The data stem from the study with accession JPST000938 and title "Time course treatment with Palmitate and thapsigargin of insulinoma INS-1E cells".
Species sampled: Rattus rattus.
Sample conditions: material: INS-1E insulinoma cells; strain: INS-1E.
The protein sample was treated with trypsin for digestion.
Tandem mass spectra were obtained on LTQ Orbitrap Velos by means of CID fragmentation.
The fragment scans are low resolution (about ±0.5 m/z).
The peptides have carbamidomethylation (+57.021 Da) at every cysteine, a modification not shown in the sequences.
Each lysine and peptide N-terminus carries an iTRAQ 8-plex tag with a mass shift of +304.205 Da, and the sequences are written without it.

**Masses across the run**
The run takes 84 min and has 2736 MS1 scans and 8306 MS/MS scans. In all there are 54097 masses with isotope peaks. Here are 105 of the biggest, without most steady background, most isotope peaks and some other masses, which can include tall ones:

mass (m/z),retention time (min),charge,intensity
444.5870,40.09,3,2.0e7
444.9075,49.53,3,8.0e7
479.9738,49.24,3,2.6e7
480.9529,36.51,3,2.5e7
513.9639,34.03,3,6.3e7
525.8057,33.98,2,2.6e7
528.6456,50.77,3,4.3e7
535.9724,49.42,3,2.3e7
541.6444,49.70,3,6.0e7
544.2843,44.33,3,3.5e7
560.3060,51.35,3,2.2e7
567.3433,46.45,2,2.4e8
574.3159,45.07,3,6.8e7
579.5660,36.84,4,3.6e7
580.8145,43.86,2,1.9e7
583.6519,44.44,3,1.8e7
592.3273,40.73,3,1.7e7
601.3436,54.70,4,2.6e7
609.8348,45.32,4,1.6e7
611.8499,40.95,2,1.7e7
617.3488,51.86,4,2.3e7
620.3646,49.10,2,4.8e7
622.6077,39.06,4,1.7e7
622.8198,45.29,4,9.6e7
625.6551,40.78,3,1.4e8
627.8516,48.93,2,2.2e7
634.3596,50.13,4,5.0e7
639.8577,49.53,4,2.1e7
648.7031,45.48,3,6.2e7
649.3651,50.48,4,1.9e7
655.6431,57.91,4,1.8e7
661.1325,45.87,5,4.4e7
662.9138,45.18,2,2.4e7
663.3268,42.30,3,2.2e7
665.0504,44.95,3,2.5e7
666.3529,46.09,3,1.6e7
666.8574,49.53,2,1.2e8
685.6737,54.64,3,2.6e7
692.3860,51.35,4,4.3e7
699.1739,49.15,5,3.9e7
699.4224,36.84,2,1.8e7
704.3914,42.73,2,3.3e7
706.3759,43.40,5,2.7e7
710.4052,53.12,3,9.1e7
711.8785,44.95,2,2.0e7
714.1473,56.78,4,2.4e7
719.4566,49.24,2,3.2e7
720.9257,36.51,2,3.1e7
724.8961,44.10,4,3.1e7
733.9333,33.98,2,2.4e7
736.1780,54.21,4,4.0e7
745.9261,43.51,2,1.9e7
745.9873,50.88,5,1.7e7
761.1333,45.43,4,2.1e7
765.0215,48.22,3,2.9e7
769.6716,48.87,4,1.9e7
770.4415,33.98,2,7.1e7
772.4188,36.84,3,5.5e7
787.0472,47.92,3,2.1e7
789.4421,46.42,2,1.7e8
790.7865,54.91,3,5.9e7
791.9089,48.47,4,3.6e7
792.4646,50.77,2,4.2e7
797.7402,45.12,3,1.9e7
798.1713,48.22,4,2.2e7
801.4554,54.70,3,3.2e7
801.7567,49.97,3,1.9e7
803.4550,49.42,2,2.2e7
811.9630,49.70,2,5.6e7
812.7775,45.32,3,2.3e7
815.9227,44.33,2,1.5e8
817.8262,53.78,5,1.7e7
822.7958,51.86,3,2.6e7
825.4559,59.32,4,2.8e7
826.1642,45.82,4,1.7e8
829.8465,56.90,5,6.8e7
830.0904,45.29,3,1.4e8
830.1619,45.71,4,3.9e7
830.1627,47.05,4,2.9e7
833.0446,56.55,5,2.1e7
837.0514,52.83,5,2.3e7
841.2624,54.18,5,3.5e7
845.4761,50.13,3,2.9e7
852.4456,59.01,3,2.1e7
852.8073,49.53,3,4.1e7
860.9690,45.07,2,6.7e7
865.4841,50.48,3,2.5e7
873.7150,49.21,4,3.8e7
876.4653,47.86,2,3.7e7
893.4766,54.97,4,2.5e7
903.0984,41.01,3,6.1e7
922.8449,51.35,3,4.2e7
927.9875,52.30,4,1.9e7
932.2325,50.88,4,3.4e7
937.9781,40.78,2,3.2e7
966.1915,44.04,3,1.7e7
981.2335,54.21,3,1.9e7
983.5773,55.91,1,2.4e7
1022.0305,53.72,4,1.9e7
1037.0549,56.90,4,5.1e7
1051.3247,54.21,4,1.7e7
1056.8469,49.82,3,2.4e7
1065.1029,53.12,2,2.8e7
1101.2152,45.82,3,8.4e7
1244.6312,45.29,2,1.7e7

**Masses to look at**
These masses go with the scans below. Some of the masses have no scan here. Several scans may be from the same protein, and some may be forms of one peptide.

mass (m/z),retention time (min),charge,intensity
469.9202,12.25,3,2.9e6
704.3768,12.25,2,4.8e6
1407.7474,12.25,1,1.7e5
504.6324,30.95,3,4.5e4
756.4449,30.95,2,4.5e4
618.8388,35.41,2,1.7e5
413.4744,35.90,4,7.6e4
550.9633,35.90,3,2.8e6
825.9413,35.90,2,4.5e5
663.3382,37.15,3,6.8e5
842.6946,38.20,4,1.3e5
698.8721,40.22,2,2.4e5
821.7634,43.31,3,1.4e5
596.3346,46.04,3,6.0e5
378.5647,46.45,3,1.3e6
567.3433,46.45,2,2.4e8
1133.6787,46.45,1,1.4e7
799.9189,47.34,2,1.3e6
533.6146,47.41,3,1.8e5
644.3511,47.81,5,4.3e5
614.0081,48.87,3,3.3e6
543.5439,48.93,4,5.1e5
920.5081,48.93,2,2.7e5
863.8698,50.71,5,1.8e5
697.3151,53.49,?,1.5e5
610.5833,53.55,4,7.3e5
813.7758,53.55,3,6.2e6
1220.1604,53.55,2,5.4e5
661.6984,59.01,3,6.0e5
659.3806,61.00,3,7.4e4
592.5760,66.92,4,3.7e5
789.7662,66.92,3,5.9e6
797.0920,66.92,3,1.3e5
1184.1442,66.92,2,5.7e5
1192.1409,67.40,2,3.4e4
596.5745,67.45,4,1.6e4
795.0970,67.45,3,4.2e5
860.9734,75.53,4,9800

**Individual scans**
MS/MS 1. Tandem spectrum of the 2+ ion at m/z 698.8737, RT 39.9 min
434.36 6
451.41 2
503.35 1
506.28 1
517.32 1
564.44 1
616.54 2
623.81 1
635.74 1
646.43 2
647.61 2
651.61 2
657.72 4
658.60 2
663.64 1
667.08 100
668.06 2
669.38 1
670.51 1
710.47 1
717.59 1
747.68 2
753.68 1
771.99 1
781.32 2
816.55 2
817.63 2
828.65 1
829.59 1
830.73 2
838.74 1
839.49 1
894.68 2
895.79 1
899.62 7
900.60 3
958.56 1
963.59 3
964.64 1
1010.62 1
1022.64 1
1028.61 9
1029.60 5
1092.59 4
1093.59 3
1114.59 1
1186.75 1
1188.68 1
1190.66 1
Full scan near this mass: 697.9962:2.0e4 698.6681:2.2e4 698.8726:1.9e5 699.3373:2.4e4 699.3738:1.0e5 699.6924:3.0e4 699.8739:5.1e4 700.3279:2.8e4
Match: EM(ox)EALQSLR
Match confidence: 0.90
Protein: Lysine-specific demethylase 5B (Kdm5b, A0A0G2K3N6, Rattus norvegicus)
Peak annotations: 434.36 (b1), 1092.59 (b7-NH3), 1093.59 (b7-NH3 isotope), 963.59 (y8), 816.55 (y7), 817.63 (y7 isotope), 964.64 (y8 isotope)

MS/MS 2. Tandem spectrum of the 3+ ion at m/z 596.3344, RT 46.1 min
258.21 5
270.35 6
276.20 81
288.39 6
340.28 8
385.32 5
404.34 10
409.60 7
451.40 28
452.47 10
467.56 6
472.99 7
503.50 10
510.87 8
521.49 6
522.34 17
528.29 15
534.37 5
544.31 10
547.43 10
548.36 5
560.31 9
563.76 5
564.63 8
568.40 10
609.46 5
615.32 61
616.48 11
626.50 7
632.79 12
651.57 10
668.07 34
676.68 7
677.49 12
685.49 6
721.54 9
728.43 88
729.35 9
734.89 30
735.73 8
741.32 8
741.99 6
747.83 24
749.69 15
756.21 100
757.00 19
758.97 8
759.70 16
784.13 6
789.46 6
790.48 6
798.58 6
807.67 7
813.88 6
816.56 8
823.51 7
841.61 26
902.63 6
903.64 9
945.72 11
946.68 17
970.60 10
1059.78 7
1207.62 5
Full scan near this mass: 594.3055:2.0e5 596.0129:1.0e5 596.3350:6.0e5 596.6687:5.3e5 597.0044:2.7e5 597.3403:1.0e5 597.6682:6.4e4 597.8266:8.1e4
Match: unidentified

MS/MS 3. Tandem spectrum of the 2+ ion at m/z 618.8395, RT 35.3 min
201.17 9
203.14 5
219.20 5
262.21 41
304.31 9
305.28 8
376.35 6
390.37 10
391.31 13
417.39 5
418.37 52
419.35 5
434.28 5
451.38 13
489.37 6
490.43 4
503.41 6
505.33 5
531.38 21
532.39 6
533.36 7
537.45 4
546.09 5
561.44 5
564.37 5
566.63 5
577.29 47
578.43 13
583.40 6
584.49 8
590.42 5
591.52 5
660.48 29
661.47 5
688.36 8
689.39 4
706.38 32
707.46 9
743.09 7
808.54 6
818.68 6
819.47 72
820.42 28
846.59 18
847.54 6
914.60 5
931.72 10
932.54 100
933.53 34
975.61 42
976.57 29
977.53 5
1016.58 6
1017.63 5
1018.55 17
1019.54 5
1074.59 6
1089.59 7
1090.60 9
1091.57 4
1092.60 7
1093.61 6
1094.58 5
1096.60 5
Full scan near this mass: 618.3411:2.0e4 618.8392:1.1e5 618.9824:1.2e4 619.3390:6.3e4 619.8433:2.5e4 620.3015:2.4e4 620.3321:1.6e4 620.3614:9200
Match: LLEGEESR
Match confidence: 0.95
Protein: Peripherin (Prph, P21807, Rattus norvegicus) (or a close relative)
Peak annotations: 819.47 (y7), 418.37 (b1), 577.29 (y5), 975.61 (b6), 262.21 (y2), 706.38 (y6), 660.48 (b3), 976.57 (b6 isotope), 820.42 (y7 isotope), 531.38 (b2), 846.59 (b5), 578.43 (y5 isotope), 391.31 (y3), 390.37 (a1), 707.46 (y6 isotope), 688.36 (y6-H2O), 847.54 (b5 isotope), 503.41 (a2), 532.39 (b2 isotope), 661.47 (b3 isotope), 419.35 (b1 isotope)

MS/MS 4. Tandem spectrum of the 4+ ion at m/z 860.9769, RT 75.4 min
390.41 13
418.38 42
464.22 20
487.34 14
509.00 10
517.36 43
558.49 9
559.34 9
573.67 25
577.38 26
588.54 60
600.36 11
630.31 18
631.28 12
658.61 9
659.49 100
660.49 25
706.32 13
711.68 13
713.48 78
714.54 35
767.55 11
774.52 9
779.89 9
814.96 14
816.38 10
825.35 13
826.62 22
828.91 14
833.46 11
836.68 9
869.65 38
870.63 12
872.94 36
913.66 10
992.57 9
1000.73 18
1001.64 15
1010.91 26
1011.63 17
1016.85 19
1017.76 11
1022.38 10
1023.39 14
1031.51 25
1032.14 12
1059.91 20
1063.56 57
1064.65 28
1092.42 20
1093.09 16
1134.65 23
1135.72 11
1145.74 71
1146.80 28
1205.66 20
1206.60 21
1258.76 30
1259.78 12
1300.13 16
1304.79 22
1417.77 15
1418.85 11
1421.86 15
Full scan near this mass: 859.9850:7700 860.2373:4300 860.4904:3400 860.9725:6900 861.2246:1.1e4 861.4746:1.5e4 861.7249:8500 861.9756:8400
Match: none found

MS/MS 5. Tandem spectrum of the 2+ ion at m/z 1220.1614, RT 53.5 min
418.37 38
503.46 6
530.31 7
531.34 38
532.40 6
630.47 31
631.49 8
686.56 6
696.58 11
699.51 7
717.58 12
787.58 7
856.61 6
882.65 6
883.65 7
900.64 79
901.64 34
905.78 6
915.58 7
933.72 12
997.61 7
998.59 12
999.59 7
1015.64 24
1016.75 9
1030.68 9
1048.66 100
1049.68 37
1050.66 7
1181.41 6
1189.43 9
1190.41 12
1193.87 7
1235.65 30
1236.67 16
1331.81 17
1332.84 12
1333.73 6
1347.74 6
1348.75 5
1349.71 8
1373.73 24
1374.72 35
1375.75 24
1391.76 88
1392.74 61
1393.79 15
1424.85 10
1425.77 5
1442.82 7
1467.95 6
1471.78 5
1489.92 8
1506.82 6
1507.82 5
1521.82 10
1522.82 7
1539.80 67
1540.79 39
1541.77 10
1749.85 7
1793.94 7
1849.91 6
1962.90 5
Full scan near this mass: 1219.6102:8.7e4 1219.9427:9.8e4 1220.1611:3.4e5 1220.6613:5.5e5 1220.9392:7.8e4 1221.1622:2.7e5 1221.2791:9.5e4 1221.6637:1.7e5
Match: LLVSSEDYGRDLTGVQNLR
Match confidence: 0.99
Protein: Spectrin alpha chain, non-erythrocytic 1 (Sptan1, P16086, Rattus norvegicus)
Peak annotations: 1048.66 (b7), 1391.76 (y12), 900.64 (y8), 1539.80 (b11), 1392.74 (y12 isotope), 1540.79 (b11 isotope), 418.37 (b1), 531.34 (b2), 1049.68 (b7 isotope), 901.64 (y8 isotope), 630.47 (b3), 1015.64 (y9), 1373.73 (y12-H2O), 998.59 (y9-NH3), 717.58 (b4), 933.72 (b6), 696.58 (y12++), 1424.85 (b10), 1521.82 (b11-H2O), 1030.68 (b7-H2O), 1016.75 (y9 isotope), 631.49 (b3 isotope), 1489.92 (y13-NH3), 530.31 (y4), 915.58 (b6-H2O), 787.58 (y7), 997.61 (y9-H2O), 883.65 (y8-NH3), 699.51 (b4-H2O), 999.59 (y9-NH3 isotope), 1793.94 (b14-NH3), 882.65 (y8-H2O), 1506.82 (y13), 532.40 (b2 isotope), 686.56 (y6), 503.46 (a2), 1425.77 (b10 isotope), 1507.82 (y13 isotope)

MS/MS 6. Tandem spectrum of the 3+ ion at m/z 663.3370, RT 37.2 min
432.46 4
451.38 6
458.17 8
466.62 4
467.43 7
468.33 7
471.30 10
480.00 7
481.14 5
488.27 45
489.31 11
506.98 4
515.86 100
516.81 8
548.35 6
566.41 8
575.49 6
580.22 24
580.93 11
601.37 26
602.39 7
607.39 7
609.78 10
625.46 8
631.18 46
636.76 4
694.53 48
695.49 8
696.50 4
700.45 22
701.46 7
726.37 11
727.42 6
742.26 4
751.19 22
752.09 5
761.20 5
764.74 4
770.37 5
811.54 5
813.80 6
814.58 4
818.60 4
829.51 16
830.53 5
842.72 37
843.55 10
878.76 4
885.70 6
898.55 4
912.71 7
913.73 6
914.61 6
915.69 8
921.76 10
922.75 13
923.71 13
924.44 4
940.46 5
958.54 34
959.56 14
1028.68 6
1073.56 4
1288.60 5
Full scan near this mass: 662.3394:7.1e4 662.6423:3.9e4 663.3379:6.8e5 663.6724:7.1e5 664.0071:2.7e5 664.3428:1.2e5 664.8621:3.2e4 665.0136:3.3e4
Match: YRYQDEEVLPSER
Match confidence: 0.99
Protein: Disks large homolog 1 (Dlg1, Q62696, Rattus norvegicus)
Peak annotations: 515.86 (b5++), 694.53 (b8++), 488.27 (y4), 842.72 (b11++), 958.54 (y8), 601.37 (y5), 580.22 (b6++), 751.19 (b9++), 700.45 (y6), 829.51 (y7), 959.56 (y8 isotope), 489.31 (y4 isotope), 915.69 (b4), 701.46 (y6 isotope), 468.33 (b1), 480.00 (y8++), 607.39 (b2-NH3), 602.39 (y5 isotope), 830.53 (y7 isotope), 1288.60 (b7), 1073.56 (y9)

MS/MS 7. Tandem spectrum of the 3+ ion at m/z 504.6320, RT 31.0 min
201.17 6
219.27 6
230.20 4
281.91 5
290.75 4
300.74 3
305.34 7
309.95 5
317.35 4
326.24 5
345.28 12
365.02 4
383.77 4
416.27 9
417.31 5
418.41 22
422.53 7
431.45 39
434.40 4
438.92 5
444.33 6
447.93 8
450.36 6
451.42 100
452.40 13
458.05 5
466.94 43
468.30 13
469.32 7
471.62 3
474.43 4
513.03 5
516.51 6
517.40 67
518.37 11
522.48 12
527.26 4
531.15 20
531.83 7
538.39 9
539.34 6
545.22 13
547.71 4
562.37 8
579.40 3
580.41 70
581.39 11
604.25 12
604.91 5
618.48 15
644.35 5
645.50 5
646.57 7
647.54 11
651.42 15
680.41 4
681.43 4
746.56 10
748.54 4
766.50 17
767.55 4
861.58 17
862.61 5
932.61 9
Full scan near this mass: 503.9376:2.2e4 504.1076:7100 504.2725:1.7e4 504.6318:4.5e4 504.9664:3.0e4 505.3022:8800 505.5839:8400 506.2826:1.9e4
Match: LVTQDAEK
Match confidence: 0.99
Protein: Lysine-specific demethylase 5B (Kdm5b, A0A0G2K3N6, Rattus norvegicus)
Peak annotations: 451.42 (y1), 580.41 (y2), 517.40 (b2), 466.94 (b6++), 431.45 (b5++), 418.41 (b1), 861.58 (b5), 766.50 (y4), 618.48 (b3), 651.42 (y3), 452.40 (y1 isotope), 522.48 (b7-H2O++), 581.39 (y2 isotope), 518.37 (b2 isotope), 746.56 (b4), 932.61 (b6), 447.93 (y5++), 562.37 (y2-H2O), 862.61 (b5 isotope), 326.24 (y3++), 434.40 (y1-NH3), 767.55 (y4 isotope), 290.75 (y2++), 383.77 (y4++)

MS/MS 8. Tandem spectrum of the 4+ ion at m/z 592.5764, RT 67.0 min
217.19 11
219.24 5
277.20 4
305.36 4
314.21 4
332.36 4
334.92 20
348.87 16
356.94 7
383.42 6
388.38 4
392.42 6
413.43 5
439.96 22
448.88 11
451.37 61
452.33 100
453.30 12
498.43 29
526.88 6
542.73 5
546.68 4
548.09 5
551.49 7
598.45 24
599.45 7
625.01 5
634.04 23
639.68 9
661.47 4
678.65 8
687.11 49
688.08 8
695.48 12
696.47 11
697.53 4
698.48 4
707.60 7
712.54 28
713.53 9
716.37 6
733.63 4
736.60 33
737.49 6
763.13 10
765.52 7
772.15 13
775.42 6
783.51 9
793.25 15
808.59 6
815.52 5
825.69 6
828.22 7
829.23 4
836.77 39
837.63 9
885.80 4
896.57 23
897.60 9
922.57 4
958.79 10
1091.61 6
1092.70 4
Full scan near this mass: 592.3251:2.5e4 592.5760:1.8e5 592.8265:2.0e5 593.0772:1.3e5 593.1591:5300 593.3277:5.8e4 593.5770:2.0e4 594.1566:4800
Match: M(ox)PFSLVGDVFELNFK
Match confidence: 0.99
Protein: Dolichyl-diphosphooligosaccharide--protein glycosyltransferase subunit 2 (Rpn2, P25235, Rattus norvegicus)
Peak annotations: 452.33 (b1), 451.37 (y1), 687.11 (y9++), 836.77 (y12++), 736.60 (y10++), 498.43 (b6++), 712.54 (y3), 598.45 (y2), 634.04 (b9++), 896.57 (b5), 348.87 (b3++), 793.25 (y11++), 772.15 (b11++), 695.48 (y3-NH3), 453.30 (b1 isotope), 448.88 (b5++), 958.79 (y14++), 763.13 (b11-H2O++), 897.60 (b5 isotope), 713.53 (y3 isotope), 783.51 (b4), 707.60 (b10++), 765.52 (b4-H2O), 599.45 (y2 isotope), 551.49 (y6++), 825.69 (y4), 808.59 (y4-NH3), 526.88 (b7++), 413.43 (y4++), 698.48 (b10-H2O++)

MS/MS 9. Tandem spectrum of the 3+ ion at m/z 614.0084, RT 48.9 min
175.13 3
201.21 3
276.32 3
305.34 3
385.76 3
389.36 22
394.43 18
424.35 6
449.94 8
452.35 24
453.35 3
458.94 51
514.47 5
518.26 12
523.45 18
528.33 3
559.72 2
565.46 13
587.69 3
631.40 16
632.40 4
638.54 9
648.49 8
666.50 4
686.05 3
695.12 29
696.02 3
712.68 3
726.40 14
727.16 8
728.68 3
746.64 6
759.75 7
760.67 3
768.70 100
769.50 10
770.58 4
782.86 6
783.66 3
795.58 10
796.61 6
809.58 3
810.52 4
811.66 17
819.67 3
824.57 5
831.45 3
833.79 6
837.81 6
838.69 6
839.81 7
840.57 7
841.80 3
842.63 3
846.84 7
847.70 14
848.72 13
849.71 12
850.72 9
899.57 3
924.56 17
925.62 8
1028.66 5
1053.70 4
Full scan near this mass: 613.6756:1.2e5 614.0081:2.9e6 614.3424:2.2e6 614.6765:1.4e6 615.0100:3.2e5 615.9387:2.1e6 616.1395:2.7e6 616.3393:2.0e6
Match: FITEEERLELTR
Match confidence: 0.99
Protein: Aspartate--tRNA ligase, mitochondrial (Dars2, Q3KRD0, Rattus norvegicus)
Peak annotations: 458.94 (y7++), 695.12 (y11++), 452.35 (b1), 389.36 (y3), 523.45 (y8++), 394.43 (y6++), 924.56 (b5), 631.40 (y5), 726.40 (b9++), 565.46 (b2), 518.26 (y4), 795.58 (b4), 638.54 (y10++ or a3), 449.94 (y7-H2O++), 648.49 (b3-H2O), 925.62 (b5 isotope), 424.35 (a1), 796.61 (b4 isotope), 632.40 (y5 isotope), 666.50 (b3), 1053.70 (b6), 175.13 (y1), 453.35 (b1 isotope), 276.32 (y2), 899.57 (y7-NH3)

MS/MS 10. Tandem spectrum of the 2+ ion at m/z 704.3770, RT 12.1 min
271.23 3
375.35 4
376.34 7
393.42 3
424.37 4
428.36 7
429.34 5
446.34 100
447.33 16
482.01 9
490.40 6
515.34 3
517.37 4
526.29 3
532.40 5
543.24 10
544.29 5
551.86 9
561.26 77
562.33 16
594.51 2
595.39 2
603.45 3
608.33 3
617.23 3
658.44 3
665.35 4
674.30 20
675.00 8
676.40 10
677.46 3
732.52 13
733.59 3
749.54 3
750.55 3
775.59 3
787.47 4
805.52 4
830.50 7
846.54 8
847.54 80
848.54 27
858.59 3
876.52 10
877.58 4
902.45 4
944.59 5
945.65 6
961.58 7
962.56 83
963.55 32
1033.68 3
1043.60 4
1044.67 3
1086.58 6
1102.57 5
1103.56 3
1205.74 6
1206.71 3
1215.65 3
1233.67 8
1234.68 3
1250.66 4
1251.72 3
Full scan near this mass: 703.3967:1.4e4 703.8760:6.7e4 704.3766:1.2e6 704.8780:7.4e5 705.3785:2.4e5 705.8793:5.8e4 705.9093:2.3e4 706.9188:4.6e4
Match: ARAEDDASLR
Match confidence: 0.99
Protein: Deoxyuridine 5'-triphosphate nucleotidohydrolase (Dut, P70583, Rattus norvegicus)
Peak annotations: 446.34 (y4), 962.56 (b6), 847.54 (b5), 561.26 (y5), 963.55 (b6 isotope), 848.54 (b5 isotope), 562.33 (y5 isotope), 447.33 (y4 isotope), 732.52 (b4), 676.40 (y6), 876.52 (y8), 551.86 (b8-H2O++), 482.01 (b6++), 1233.67 (b9), 428.36 (y4-H2O), 376.34 (b1), 830.50 (b5-NH3), 1205.74 (a9), 532.40 (b2), 1102.57 (b8-H2O), 944.59 (b6-H2O), 805.52 (y7), 375.35 (y3), 787.47 (y7-H2O), 877.58 (y8 isotope), 515.34 (b2-NH3), 1033.68 (b7), 677.46 (y6 isotope), 1234.68 (b9 isotope), 733.59 (b4 isotope), 1215.65 (b9-H2O), 658.44 (y6-H2O), 603.45 (b3), 271.23 (y2-NH3)

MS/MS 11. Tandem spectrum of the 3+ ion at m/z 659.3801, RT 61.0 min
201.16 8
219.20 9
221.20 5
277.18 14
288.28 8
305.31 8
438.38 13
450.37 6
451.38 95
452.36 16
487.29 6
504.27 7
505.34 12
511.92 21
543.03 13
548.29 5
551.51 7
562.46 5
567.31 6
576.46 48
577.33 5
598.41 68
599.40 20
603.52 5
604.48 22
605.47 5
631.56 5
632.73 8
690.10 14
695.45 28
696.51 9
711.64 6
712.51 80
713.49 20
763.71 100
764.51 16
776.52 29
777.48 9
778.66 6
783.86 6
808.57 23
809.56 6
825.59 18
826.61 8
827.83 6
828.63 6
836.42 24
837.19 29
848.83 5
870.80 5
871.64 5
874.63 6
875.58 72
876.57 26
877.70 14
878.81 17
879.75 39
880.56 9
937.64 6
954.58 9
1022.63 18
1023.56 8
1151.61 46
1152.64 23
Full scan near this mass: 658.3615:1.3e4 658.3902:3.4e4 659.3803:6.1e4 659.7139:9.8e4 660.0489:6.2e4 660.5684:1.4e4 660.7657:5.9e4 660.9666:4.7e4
Relative to scan 8, the neutral mass is about 391.16 Da lighter. Shared peaks include scan 8's y1, y2, y3, y4 and y6++. Shifted by that mass, divided by the ion's charge: that scan's b5 to 505.34 (b2 here), b9++ to 438.38 (b6++ here), b10++ to 511.92 (b7++ here).
Match: SLVGDVFELNFK
Match confidence: 0.99
Protein: Dolichyl-diphosphooligosaccharide--protein glycosyltransferase subunit 2 (Rpn2, P25235, Rattus norvegicus)
Peak annotations: 763.71 (b11++), 451.38 (y1), 712.51 (y3), 875.58 (b6), 598.41 (y2), 576.46 (a3 or b8++), 1151.61 (b8), 776.52 (b5), 695.45 (y3-NH3), 876.57 (b6 isotope), 808.57 (y4-NH3), 1152.64 (b8 isotope), 604.48 (b3), 511.92 (b7++), 713.49 (y3 isotope), 599.40 (y2 isotope), 1022.63 (b7), 825.59 (y4), 452.36 (y1 isotope), 690.10 (b10++), 438.38 (b6++), 505.34 (b2), 696.51 (y3-NH3 isotope), 777.48 (b5 isotope), 954.58 (y5), 1023.56 (b7 isotope), 826.61 (y4 isotope), 551.51 (y6++), 809.56 (y4-NH3 isotope), 937.64 (y5-NH3), 487.29 (b2-H2O), 605.47 (b3 isotope)

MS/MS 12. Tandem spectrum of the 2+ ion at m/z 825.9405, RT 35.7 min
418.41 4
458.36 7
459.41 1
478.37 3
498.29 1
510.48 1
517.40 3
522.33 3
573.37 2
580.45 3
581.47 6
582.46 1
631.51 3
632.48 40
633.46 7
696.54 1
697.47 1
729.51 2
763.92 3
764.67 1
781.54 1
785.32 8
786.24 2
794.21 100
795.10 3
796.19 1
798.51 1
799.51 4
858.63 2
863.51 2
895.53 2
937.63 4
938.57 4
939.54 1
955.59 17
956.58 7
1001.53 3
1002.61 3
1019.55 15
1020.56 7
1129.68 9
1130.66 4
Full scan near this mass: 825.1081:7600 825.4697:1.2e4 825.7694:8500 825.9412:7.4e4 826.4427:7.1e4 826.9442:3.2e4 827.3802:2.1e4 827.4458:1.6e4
Match: LVDPERDM(ox)SLR
Match confidence: 0.99
Protein: Caprin-1 (Caprin1, Q5M9G3, Rattus norvegicus)
Peak annotations: 632.48 (b3), 1019.55 (y8), 1129.68 (b7), 1020.56 (y8 isotope), 633.46 (b3 isotope), 418.41 (b1), 1130.66 (b7 isotope), 522.33 (y4), 517.40 (b2), 1001.53 (y8-H2O)

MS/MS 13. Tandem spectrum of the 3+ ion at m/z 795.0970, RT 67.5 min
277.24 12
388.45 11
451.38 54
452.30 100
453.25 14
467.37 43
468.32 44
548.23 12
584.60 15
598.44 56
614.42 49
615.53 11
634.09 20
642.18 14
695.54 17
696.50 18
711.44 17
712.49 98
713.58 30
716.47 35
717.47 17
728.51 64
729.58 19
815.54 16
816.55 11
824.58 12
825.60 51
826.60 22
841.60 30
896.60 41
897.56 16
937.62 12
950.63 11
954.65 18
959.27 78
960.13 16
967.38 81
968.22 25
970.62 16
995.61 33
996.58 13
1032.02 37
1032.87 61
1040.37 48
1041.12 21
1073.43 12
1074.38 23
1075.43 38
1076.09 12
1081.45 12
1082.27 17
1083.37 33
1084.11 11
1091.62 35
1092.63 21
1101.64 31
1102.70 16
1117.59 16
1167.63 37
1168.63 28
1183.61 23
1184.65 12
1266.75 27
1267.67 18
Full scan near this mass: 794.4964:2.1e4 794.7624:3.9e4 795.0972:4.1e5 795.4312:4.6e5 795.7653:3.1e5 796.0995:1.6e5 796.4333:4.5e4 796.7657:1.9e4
Relative to scan 8, the neutral mass is about 15.99 Da heavier. Recurring here: that scan's y1, y2, y3 and y4. Moved by the same mass, divided by the ion's charge: scan 8's b1 to 468.32, b9++ to 642.18.
Match: M(diox)PFSLVGDVFELNFK
Match confidence: 0.85
Protein: Dolichyl-diphosphooligosaccharide--protein glycosyltransferase subunit 2 (Rpn2, P25235, Rattus norvegicus)
Peak annotations: 712.49 (y3), 967.38 (b14++), 598.44 (y2), 451.38 (y1), 825.60 (y4), 468.32 (b1), 1101.64 (y6), 713.58 (y3 isotope), 1183.61 (b8), 826.60 (y4 isotope), 954.65 (y5), 1102.70 (y6 isotope), 642.18 (b9++), 1184.65 (b8 isotope), 937.62 (y5-NH3)

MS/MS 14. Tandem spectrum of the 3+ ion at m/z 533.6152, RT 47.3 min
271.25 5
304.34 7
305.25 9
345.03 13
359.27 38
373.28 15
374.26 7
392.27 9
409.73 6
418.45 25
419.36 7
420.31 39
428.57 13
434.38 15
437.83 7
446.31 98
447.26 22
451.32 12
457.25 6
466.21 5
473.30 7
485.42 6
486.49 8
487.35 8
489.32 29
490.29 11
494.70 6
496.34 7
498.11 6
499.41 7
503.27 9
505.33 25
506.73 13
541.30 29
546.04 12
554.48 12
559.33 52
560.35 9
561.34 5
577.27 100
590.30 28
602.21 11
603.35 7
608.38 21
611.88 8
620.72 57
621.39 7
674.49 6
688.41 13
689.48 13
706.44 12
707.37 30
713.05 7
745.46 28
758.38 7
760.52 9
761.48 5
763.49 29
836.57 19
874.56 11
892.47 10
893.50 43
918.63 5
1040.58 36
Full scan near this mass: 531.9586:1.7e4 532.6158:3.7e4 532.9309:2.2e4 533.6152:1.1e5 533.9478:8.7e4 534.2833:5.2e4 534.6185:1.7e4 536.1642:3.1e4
Match: SESVEGFLSPSR
Match confidence: 0.99
Protein: Calmodulin-regulated spectrin-associated protein 2 (Camsap2, D4AEC2, Rattus norvegicus)
Peak annotations: 577.27 (b8++), 446.31 (y4), 620.72 (b9++), 559.33 (y5), 893.50 (b6), 359.27 (y3), 1040.58 (b7), 707.37 (b4), 763.49 (y7), 590.30 (b3-H2O), 745.46 (y7-H2O), 608.38 (b3), 836.57 (b5), 373.28 (y7-H2O++), 688.41 (y6-H2O), 706.44 (y6), 892.47 (y8), 503.27 (b2-H2O), 392.27 (b1), 560.35 (y5 isotope), 487.35 (y9-H2O++), 611.88 (b9-H2O++), 437.83 (y8-H2O++), 496.34 (y9++), 713.05 (b11++)

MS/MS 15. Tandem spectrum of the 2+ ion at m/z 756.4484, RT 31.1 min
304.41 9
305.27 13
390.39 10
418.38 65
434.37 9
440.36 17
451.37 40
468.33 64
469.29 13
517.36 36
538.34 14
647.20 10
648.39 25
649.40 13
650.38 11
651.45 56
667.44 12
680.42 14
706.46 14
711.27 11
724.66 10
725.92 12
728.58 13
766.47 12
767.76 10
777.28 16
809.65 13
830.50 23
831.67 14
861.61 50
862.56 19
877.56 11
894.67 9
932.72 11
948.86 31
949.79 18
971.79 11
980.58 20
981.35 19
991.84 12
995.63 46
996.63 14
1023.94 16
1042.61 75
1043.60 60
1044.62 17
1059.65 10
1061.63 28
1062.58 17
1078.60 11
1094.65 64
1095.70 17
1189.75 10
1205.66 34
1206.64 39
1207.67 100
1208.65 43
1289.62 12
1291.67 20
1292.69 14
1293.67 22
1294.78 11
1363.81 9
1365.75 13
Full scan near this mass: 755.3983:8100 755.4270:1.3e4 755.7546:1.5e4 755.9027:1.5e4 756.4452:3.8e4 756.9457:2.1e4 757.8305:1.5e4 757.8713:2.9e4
The same neutral mass as scan 7, at another charge and at about the same time. Recurring here: scan 7's b1, b2, b5, b6, y1, y3 and y4.
Match: LVTQDAEK
Match confidence: 0.99
Protein: Lysine-specific demethylase 5B (Kdm5b, A0A0G2K3N6, Rattus norvegicus)
Peak annotations: 418.38 (b1), 1094.65 (y7), 651.45 (y3), 861.61 (b5), 995.63 (y6), 451.37 (y1), 517.36 (b2), 1061.63 (b7), 862.56 (b5 isotope), 1062.58 (b7 isotope), 1095.70 (y7 isotope), 996.63 (y6 isotope), 728.58 (b4-H2O), 766.47 (y4), 932.72 (b6), 390.39 (a1), 894.67 (y5), 434.37 (y1-NH3)

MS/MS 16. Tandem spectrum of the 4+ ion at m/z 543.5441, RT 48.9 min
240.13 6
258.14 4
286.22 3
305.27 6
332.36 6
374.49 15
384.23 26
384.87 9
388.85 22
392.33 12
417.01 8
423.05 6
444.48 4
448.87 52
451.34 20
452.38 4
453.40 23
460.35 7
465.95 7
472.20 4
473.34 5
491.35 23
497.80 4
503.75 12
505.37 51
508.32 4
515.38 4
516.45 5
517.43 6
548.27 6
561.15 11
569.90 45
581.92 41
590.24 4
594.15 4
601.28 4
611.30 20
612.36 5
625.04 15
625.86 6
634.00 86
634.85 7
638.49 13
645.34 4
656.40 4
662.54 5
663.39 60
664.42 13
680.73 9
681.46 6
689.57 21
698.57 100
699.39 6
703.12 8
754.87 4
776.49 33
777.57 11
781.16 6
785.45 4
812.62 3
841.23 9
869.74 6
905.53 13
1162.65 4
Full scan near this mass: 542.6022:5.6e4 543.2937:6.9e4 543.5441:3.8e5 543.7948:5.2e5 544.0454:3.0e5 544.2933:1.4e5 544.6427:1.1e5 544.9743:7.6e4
Match: SVGDIEQELERCK
Match confidence: 0.99
Protein: Breakpoint cluster region protein (Bcr, F1LXF1, Rattus norvegicus)
Peak annotations: 698.57 (y8++), 634.00 (y7++), 663.39 (b4), 448.87 (y4++), 505.37 (y5++), 569.90 (y6++), 581.92 (b8++), 776.49 (b5), 384.23 (y3++), 491.35 (b2), 453.40 (b6++), 388.85 (b5++), 689.57 (y8-H2O++), 611.30 (y2), 451.34 (y1), 625.04 (y7-H2O++), 664.42 (b4 isotope), 638.49 (b9++), 905.53 (b6), 392.33 (b1), 503.75 (y9+++), 561.15 (y11+++ or y6-H2O++), 777.57 (b5 isotope), 841.23 (y11++), 703.12 (b10++), 781.16 (b11++), 548.27 (b3), 517.43 (b7++), 473.34 (b2-H2O), 612.36 (y2 isotope), 754.87 (y9++), 645.34 (b4-H2O), 452.38 (y1 isotope), 1162.65 (b8), 508.32 (b7-H2O++), 812.62 (y10++)

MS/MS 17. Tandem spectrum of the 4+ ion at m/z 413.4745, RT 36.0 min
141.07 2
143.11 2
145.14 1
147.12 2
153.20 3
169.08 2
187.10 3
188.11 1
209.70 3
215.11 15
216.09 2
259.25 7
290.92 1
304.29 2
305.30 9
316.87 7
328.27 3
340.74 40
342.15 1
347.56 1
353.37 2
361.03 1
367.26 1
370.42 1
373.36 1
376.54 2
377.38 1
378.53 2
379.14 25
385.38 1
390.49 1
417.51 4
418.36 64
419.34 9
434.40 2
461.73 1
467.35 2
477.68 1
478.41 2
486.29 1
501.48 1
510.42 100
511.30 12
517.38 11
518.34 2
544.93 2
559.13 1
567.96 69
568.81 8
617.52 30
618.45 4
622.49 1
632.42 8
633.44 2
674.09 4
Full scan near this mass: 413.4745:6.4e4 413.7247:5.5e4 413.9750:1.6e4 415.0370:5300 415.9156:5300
The same neutral mass as scan 12, in a different charge state and at about the same time. Shared peaks include scan 12's b1, b2 and b3.
Match: LVDPERDM(ox)SLR
Match confidence: 0.90
Protein: Caprin-1 (Caprin1, Q5M9G3, Rattus norvegicus)
Peak annotations: 510.42 (y8++), 567.96 (y9++), 418.36 (b1), 340.74 (y8+++), 617.52 (y10++), 379.14 (y9+++), 517.38 (b2), 419.34 (b1 isotope), 632.42 (b3), 633.44 (b3 isotope), 518.34 (b2 isotope)

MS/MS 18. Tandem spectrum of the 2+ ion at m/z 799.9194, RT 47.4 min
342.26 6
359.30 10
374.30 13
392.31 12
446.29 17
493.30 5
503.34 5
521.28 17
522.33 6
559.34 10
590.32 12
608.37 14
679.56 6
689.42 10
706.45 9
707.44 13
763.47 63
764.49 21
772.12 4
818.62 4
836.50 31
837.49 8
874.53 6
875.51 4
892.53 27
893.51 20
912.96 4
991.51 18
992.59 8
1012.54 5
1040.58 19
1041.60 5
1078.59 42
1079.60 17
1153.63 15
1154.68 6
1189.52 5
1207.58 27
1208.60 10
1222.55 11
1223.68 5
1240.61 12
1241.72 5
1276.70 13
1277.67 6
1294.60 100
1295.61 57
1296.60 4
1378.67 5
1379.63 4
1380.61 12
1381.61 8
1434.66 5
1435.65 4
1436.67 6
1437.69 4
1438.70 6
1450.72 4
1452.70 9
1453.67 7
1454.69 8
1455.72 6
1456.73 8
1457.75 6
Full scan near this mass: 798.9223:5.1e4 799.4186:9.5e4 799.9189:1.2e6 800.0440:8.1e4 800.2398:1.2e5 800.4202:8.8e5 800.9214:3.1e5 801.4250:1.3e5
The same neutral mass as scan 14, at another charge and at about the same time. Recurring here: scan 14's b6, b7, y3, y4, y5, y6, y7 and y8.
Match: SESVEGFLSPSR
Match confidence: 0.99
Protein: Calmodulin-regulated spectrin-associated protein 2 (Camsap2, D4AEC2, Rattus norvegicus)
Peak annotations: 763.47 (y7), 1078.59 (y10), 836.50 (b5), 1207.58 (y11), 892.53 (y8), 764.49 (y7 isotope), 893.51 (b6), 1040.58 (b7), 991.51 (y9), 446.29 (y4), 521.28 (b2), 1079.60 (y10 isotope), 1153.63 (b8), 608.37 (b3), 707.44 (b4), 590.32 (b3-H2O), 392.31 (b1), 1240.61 (b9), 689.42 (b4-H2O or y6-NH3), 1208.60 (y11 isotope), 559.34 (y5), 359.30 (y3), 706.45 (y6), 837.49 (b5 isotope), 992.59 (y9 isotope), 522.33 (b2 isotope), 342.26 (y3-NH3), 874.53 (y8-H2O), 679.56 (a4), 1154.68 (b8 isotope), 1041.60 (b7 isotope), 1012.54 (a7), 503.34 (b2-H2O), 1241.72 (b9 isotope), 493.30 (a2)

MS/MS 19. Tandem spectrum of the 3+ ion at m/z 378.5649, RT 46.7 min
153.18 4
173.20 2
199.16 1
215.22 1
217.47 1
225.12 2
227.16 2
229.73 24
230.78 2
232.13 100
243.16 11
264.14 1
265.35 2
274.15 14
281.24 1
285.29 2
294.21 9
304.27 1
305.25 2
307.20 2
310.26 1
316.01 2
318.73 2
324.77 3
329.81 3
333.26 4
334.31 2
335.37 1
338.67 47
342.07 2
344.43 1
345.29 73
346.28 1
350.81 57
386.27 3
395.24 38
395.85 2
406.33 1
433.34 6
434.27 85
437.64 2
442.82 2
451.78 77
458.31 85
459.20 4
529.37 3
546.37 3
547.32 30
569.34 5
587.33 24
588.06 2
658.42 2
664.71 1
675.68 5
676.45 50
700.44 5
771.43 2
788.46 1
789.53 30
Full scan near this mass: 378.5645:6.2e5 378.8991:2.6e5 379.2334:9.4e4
Match: ELELLGR
Match confidence: 0.99
Protein: Peripherin (Prph, P21807, Rattus norvegicus)
Peak annotations: 232.13 (y2), 458.31 (y4), 434.27 (b1), 451.78 (b5++), 345.29 (y3), 350.81 (y6++), 676.45 (b3), 338.67 (b3++), 395.24 (b4++), 547.32 (b2), 789.53 (b4), 587.33 (y5), 229.73 (y4++), 274.15 (b2++), 294.21 (y5++), 569.34 (y5-H2O), 700.44 (y6), 459.20 (y4 isotope), 529.37 (b2-H2O), 386.27 (b4-H2O++), 442.82 (b5-H2O++), 173.20 (y3++)

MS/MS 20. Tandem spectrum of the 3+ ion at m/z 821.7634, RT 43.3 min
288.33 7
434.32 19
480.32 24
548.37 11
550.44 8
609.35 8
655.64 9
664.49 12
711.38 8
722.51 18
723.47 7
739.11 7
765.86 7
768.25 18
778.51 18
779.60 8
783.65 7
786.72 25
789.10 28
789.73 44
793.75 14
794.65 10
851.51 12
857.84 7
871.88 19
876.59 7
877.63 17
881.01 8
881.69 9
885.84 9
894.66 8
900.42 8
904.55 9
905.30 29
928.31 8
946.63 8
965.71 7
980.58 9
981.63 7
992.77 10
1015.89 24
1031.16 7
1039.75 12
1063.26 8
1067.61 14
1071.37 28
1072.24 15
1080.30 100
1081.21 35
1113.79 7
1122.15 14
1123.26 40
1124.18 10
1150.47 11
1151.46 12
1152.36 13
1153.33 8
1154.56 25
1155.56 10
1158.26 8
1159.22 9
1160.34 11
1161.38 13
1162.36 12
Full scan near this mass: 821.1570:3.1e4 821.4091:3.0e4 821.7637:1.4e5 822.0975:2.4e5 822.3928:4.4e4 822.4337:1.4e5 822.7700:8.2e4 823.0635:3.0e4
Match: ETENVKSSEEIESAFR
Match confidence: 0.99
Protein: Spectrin alpha chain, non-erythrocytic 1 (Sptan1, P16086, Rattus norvegicus)
Peak annotations: 1154.56 (y10), 1015.89 (y15++), 480.32 (y4), 871.88 (b10++), 434.32 (b1), 778.51 (b4), 722.51 (y6), 877.63 (b5), 1067.61 (y9), 664.49 (b3), 851.51 (y7), 992.77 (b12++), 1155.56 (y10 isotope), 980.58 (y8), 655.64 (b6++), 928.31 (b11++), 609.35 (y5), 779.60 (b4 isotope), 723.47 (y6 isotope)

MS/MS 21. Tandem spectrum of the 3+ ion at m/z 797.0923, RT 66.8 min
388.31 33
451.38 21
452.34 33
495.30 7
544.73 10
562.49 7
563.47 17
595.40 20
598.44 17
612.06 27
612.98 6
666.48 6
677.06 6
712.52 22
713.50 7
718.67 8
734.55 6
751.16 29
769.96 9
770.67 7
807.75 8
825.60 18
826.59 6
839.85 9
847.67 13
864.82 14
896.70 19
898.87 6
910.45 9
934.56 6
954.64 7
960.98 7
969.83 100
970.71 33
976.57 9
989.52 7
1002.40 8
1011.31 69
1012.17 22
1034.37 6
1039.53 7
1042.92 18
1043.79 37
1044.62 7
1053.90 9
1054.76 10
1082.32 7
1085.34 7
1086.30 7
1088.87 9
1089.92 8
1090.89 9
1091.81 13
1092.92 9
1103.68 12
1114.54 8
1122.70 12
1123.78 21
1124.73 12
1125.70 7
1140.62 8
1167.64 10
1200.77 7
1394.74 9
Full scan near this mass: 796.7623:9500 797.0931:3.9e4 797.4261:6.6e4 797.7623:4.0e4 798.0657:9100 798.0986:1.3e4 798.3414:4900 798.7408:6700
Match: unassigned

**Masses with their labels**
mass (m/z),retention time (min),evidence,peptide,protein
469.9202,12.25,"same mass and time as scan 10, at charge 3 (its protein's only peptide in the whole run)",ARAEDDASLR,Dut (rests on one peptide)
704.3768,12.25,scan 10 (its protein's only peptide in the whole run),ARAEDDASLR,Dut (rests on one peptide)
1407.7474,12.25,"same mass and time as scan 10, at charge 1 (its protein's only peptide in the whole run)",ARAEDDASLR,Dut (rests on one peptide)
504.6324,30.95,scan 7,LVTQDAEK,Kdm5b
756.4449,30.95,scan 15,LVTQDAEK,Kdm5b
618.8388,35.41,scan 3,LLEGEESR,Prph (or a close relative)
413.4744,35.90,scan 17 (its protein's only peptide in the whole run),LVDPERDM(ox)SLR,Caprin1 (rests on one peptide)
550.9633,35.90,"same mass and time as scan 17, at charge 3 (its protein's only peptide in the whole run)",LVDPERDM(ox)SLR,Caprin1 (rests on one peptide)
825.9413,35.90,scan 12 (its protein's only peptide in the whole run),LVDPERDM(ox)SLR,Caprin1 (rests on one peptide)
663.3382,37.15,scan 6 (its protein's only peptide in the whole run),YRYQDEEVLPSER,Dlg1 (rests on one peptide)
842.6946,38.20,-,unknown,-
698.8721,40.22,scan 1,EM(ox)EALQSLR,Kdm5b
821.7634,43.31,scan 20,ETENVKSSEEIESAFR,Sptan1
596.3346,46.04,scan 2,unknown,-
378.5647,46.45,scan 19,ELELLGR,Prph
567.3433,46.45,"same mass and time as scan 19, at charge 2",ELELLGR,Prph
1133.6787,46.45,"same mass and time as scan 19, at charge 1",ELELLGR,Prph
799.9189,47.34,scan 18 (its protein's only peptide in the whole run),SESVEGFLSPSR,Camsap2 (rests on one peptide)
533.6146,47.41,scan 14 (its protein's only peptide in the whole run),SESVEGFLSPSR,Camsap2 (rests on one peptide)
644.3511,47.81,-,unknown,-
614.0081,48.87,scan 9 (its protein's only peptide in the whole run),FITEEERLELTR,Dars2 (rests on one peptide)
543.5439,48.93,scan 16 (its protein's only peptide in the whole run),SVGDIEQELERCK,Bcr (rests on one peptide)
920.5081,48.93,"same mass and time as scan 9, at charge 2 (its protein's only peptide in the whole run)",FITEEERLELTR,Dars2 (rests on one peptide)
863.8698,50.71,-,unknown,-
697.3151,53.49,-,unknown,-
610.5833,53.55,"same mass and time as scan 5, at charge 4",LLVSSEDYGRDLTGVQNLR,Sptan1
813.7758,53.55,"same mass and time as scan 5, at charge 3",LLVSSEDYGRDLTGVQNLR,Sptan1
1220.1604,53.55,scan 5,LLVSSEDYGRDLTGVQNLR,Sptan1
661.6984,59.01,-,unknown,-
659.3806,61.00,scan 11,SLVGDVFELNFK,Rpn2
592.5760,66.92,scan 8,M(ox)PFSLVGDVFELNFK,Rpn2
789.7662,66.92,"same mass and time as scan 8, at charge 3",M(ox)PFSLVGDVFELNFK,Rpn2
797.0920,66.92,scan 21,unknown,-
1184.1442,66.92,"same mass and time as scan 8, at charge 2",M(ox)PFSLVGDVFELNFK,Rpn2
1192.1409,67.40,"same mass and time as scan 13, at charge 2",M(diox)PFSLVGDVFELNFK,Rpn2
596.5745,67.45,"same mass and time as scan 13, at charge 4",M(diox)PFSLVGDVFELNFK,Rpn2
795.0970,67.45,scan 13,M(diox)PFSLVGDVFELNFK,Rpn2
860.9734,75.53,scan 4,unknown,-

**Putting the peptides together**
- Scans 1, 7 and 15: 2 peptides of Lysine-specific demethylase 5B (Kdm5b, A0A0G2K3N6, Rattus norvegicus). These scans cover residues 802-809 and 1152-1160 of its 1544 residues.
- Scans 3 and 19: 2 peptides of Peripherin (Prph, P21807, Rattus norvegicus). These scans cover residues 151-157 and 396-403 of its 468 residues. 1 of the peptides could also come from a close relative.
- Scans 5 and 20: 2 peptides of Spectrin alpha chain, non-erythrocytic 1 (Sptan1, P16086, Rattus norvegicus). These scans cover residues 1785-1803 and 2399-2414 of its 2472 residues.
- Scans 8, 11 and 13: 2 peptides of Dolichyl-diphosphooligosaccharide--protein glycosyltransferase subunit 2 (Rpn2, P25235, Rattus norvegicus). These scans cover residues 323-337 of its 631 residues.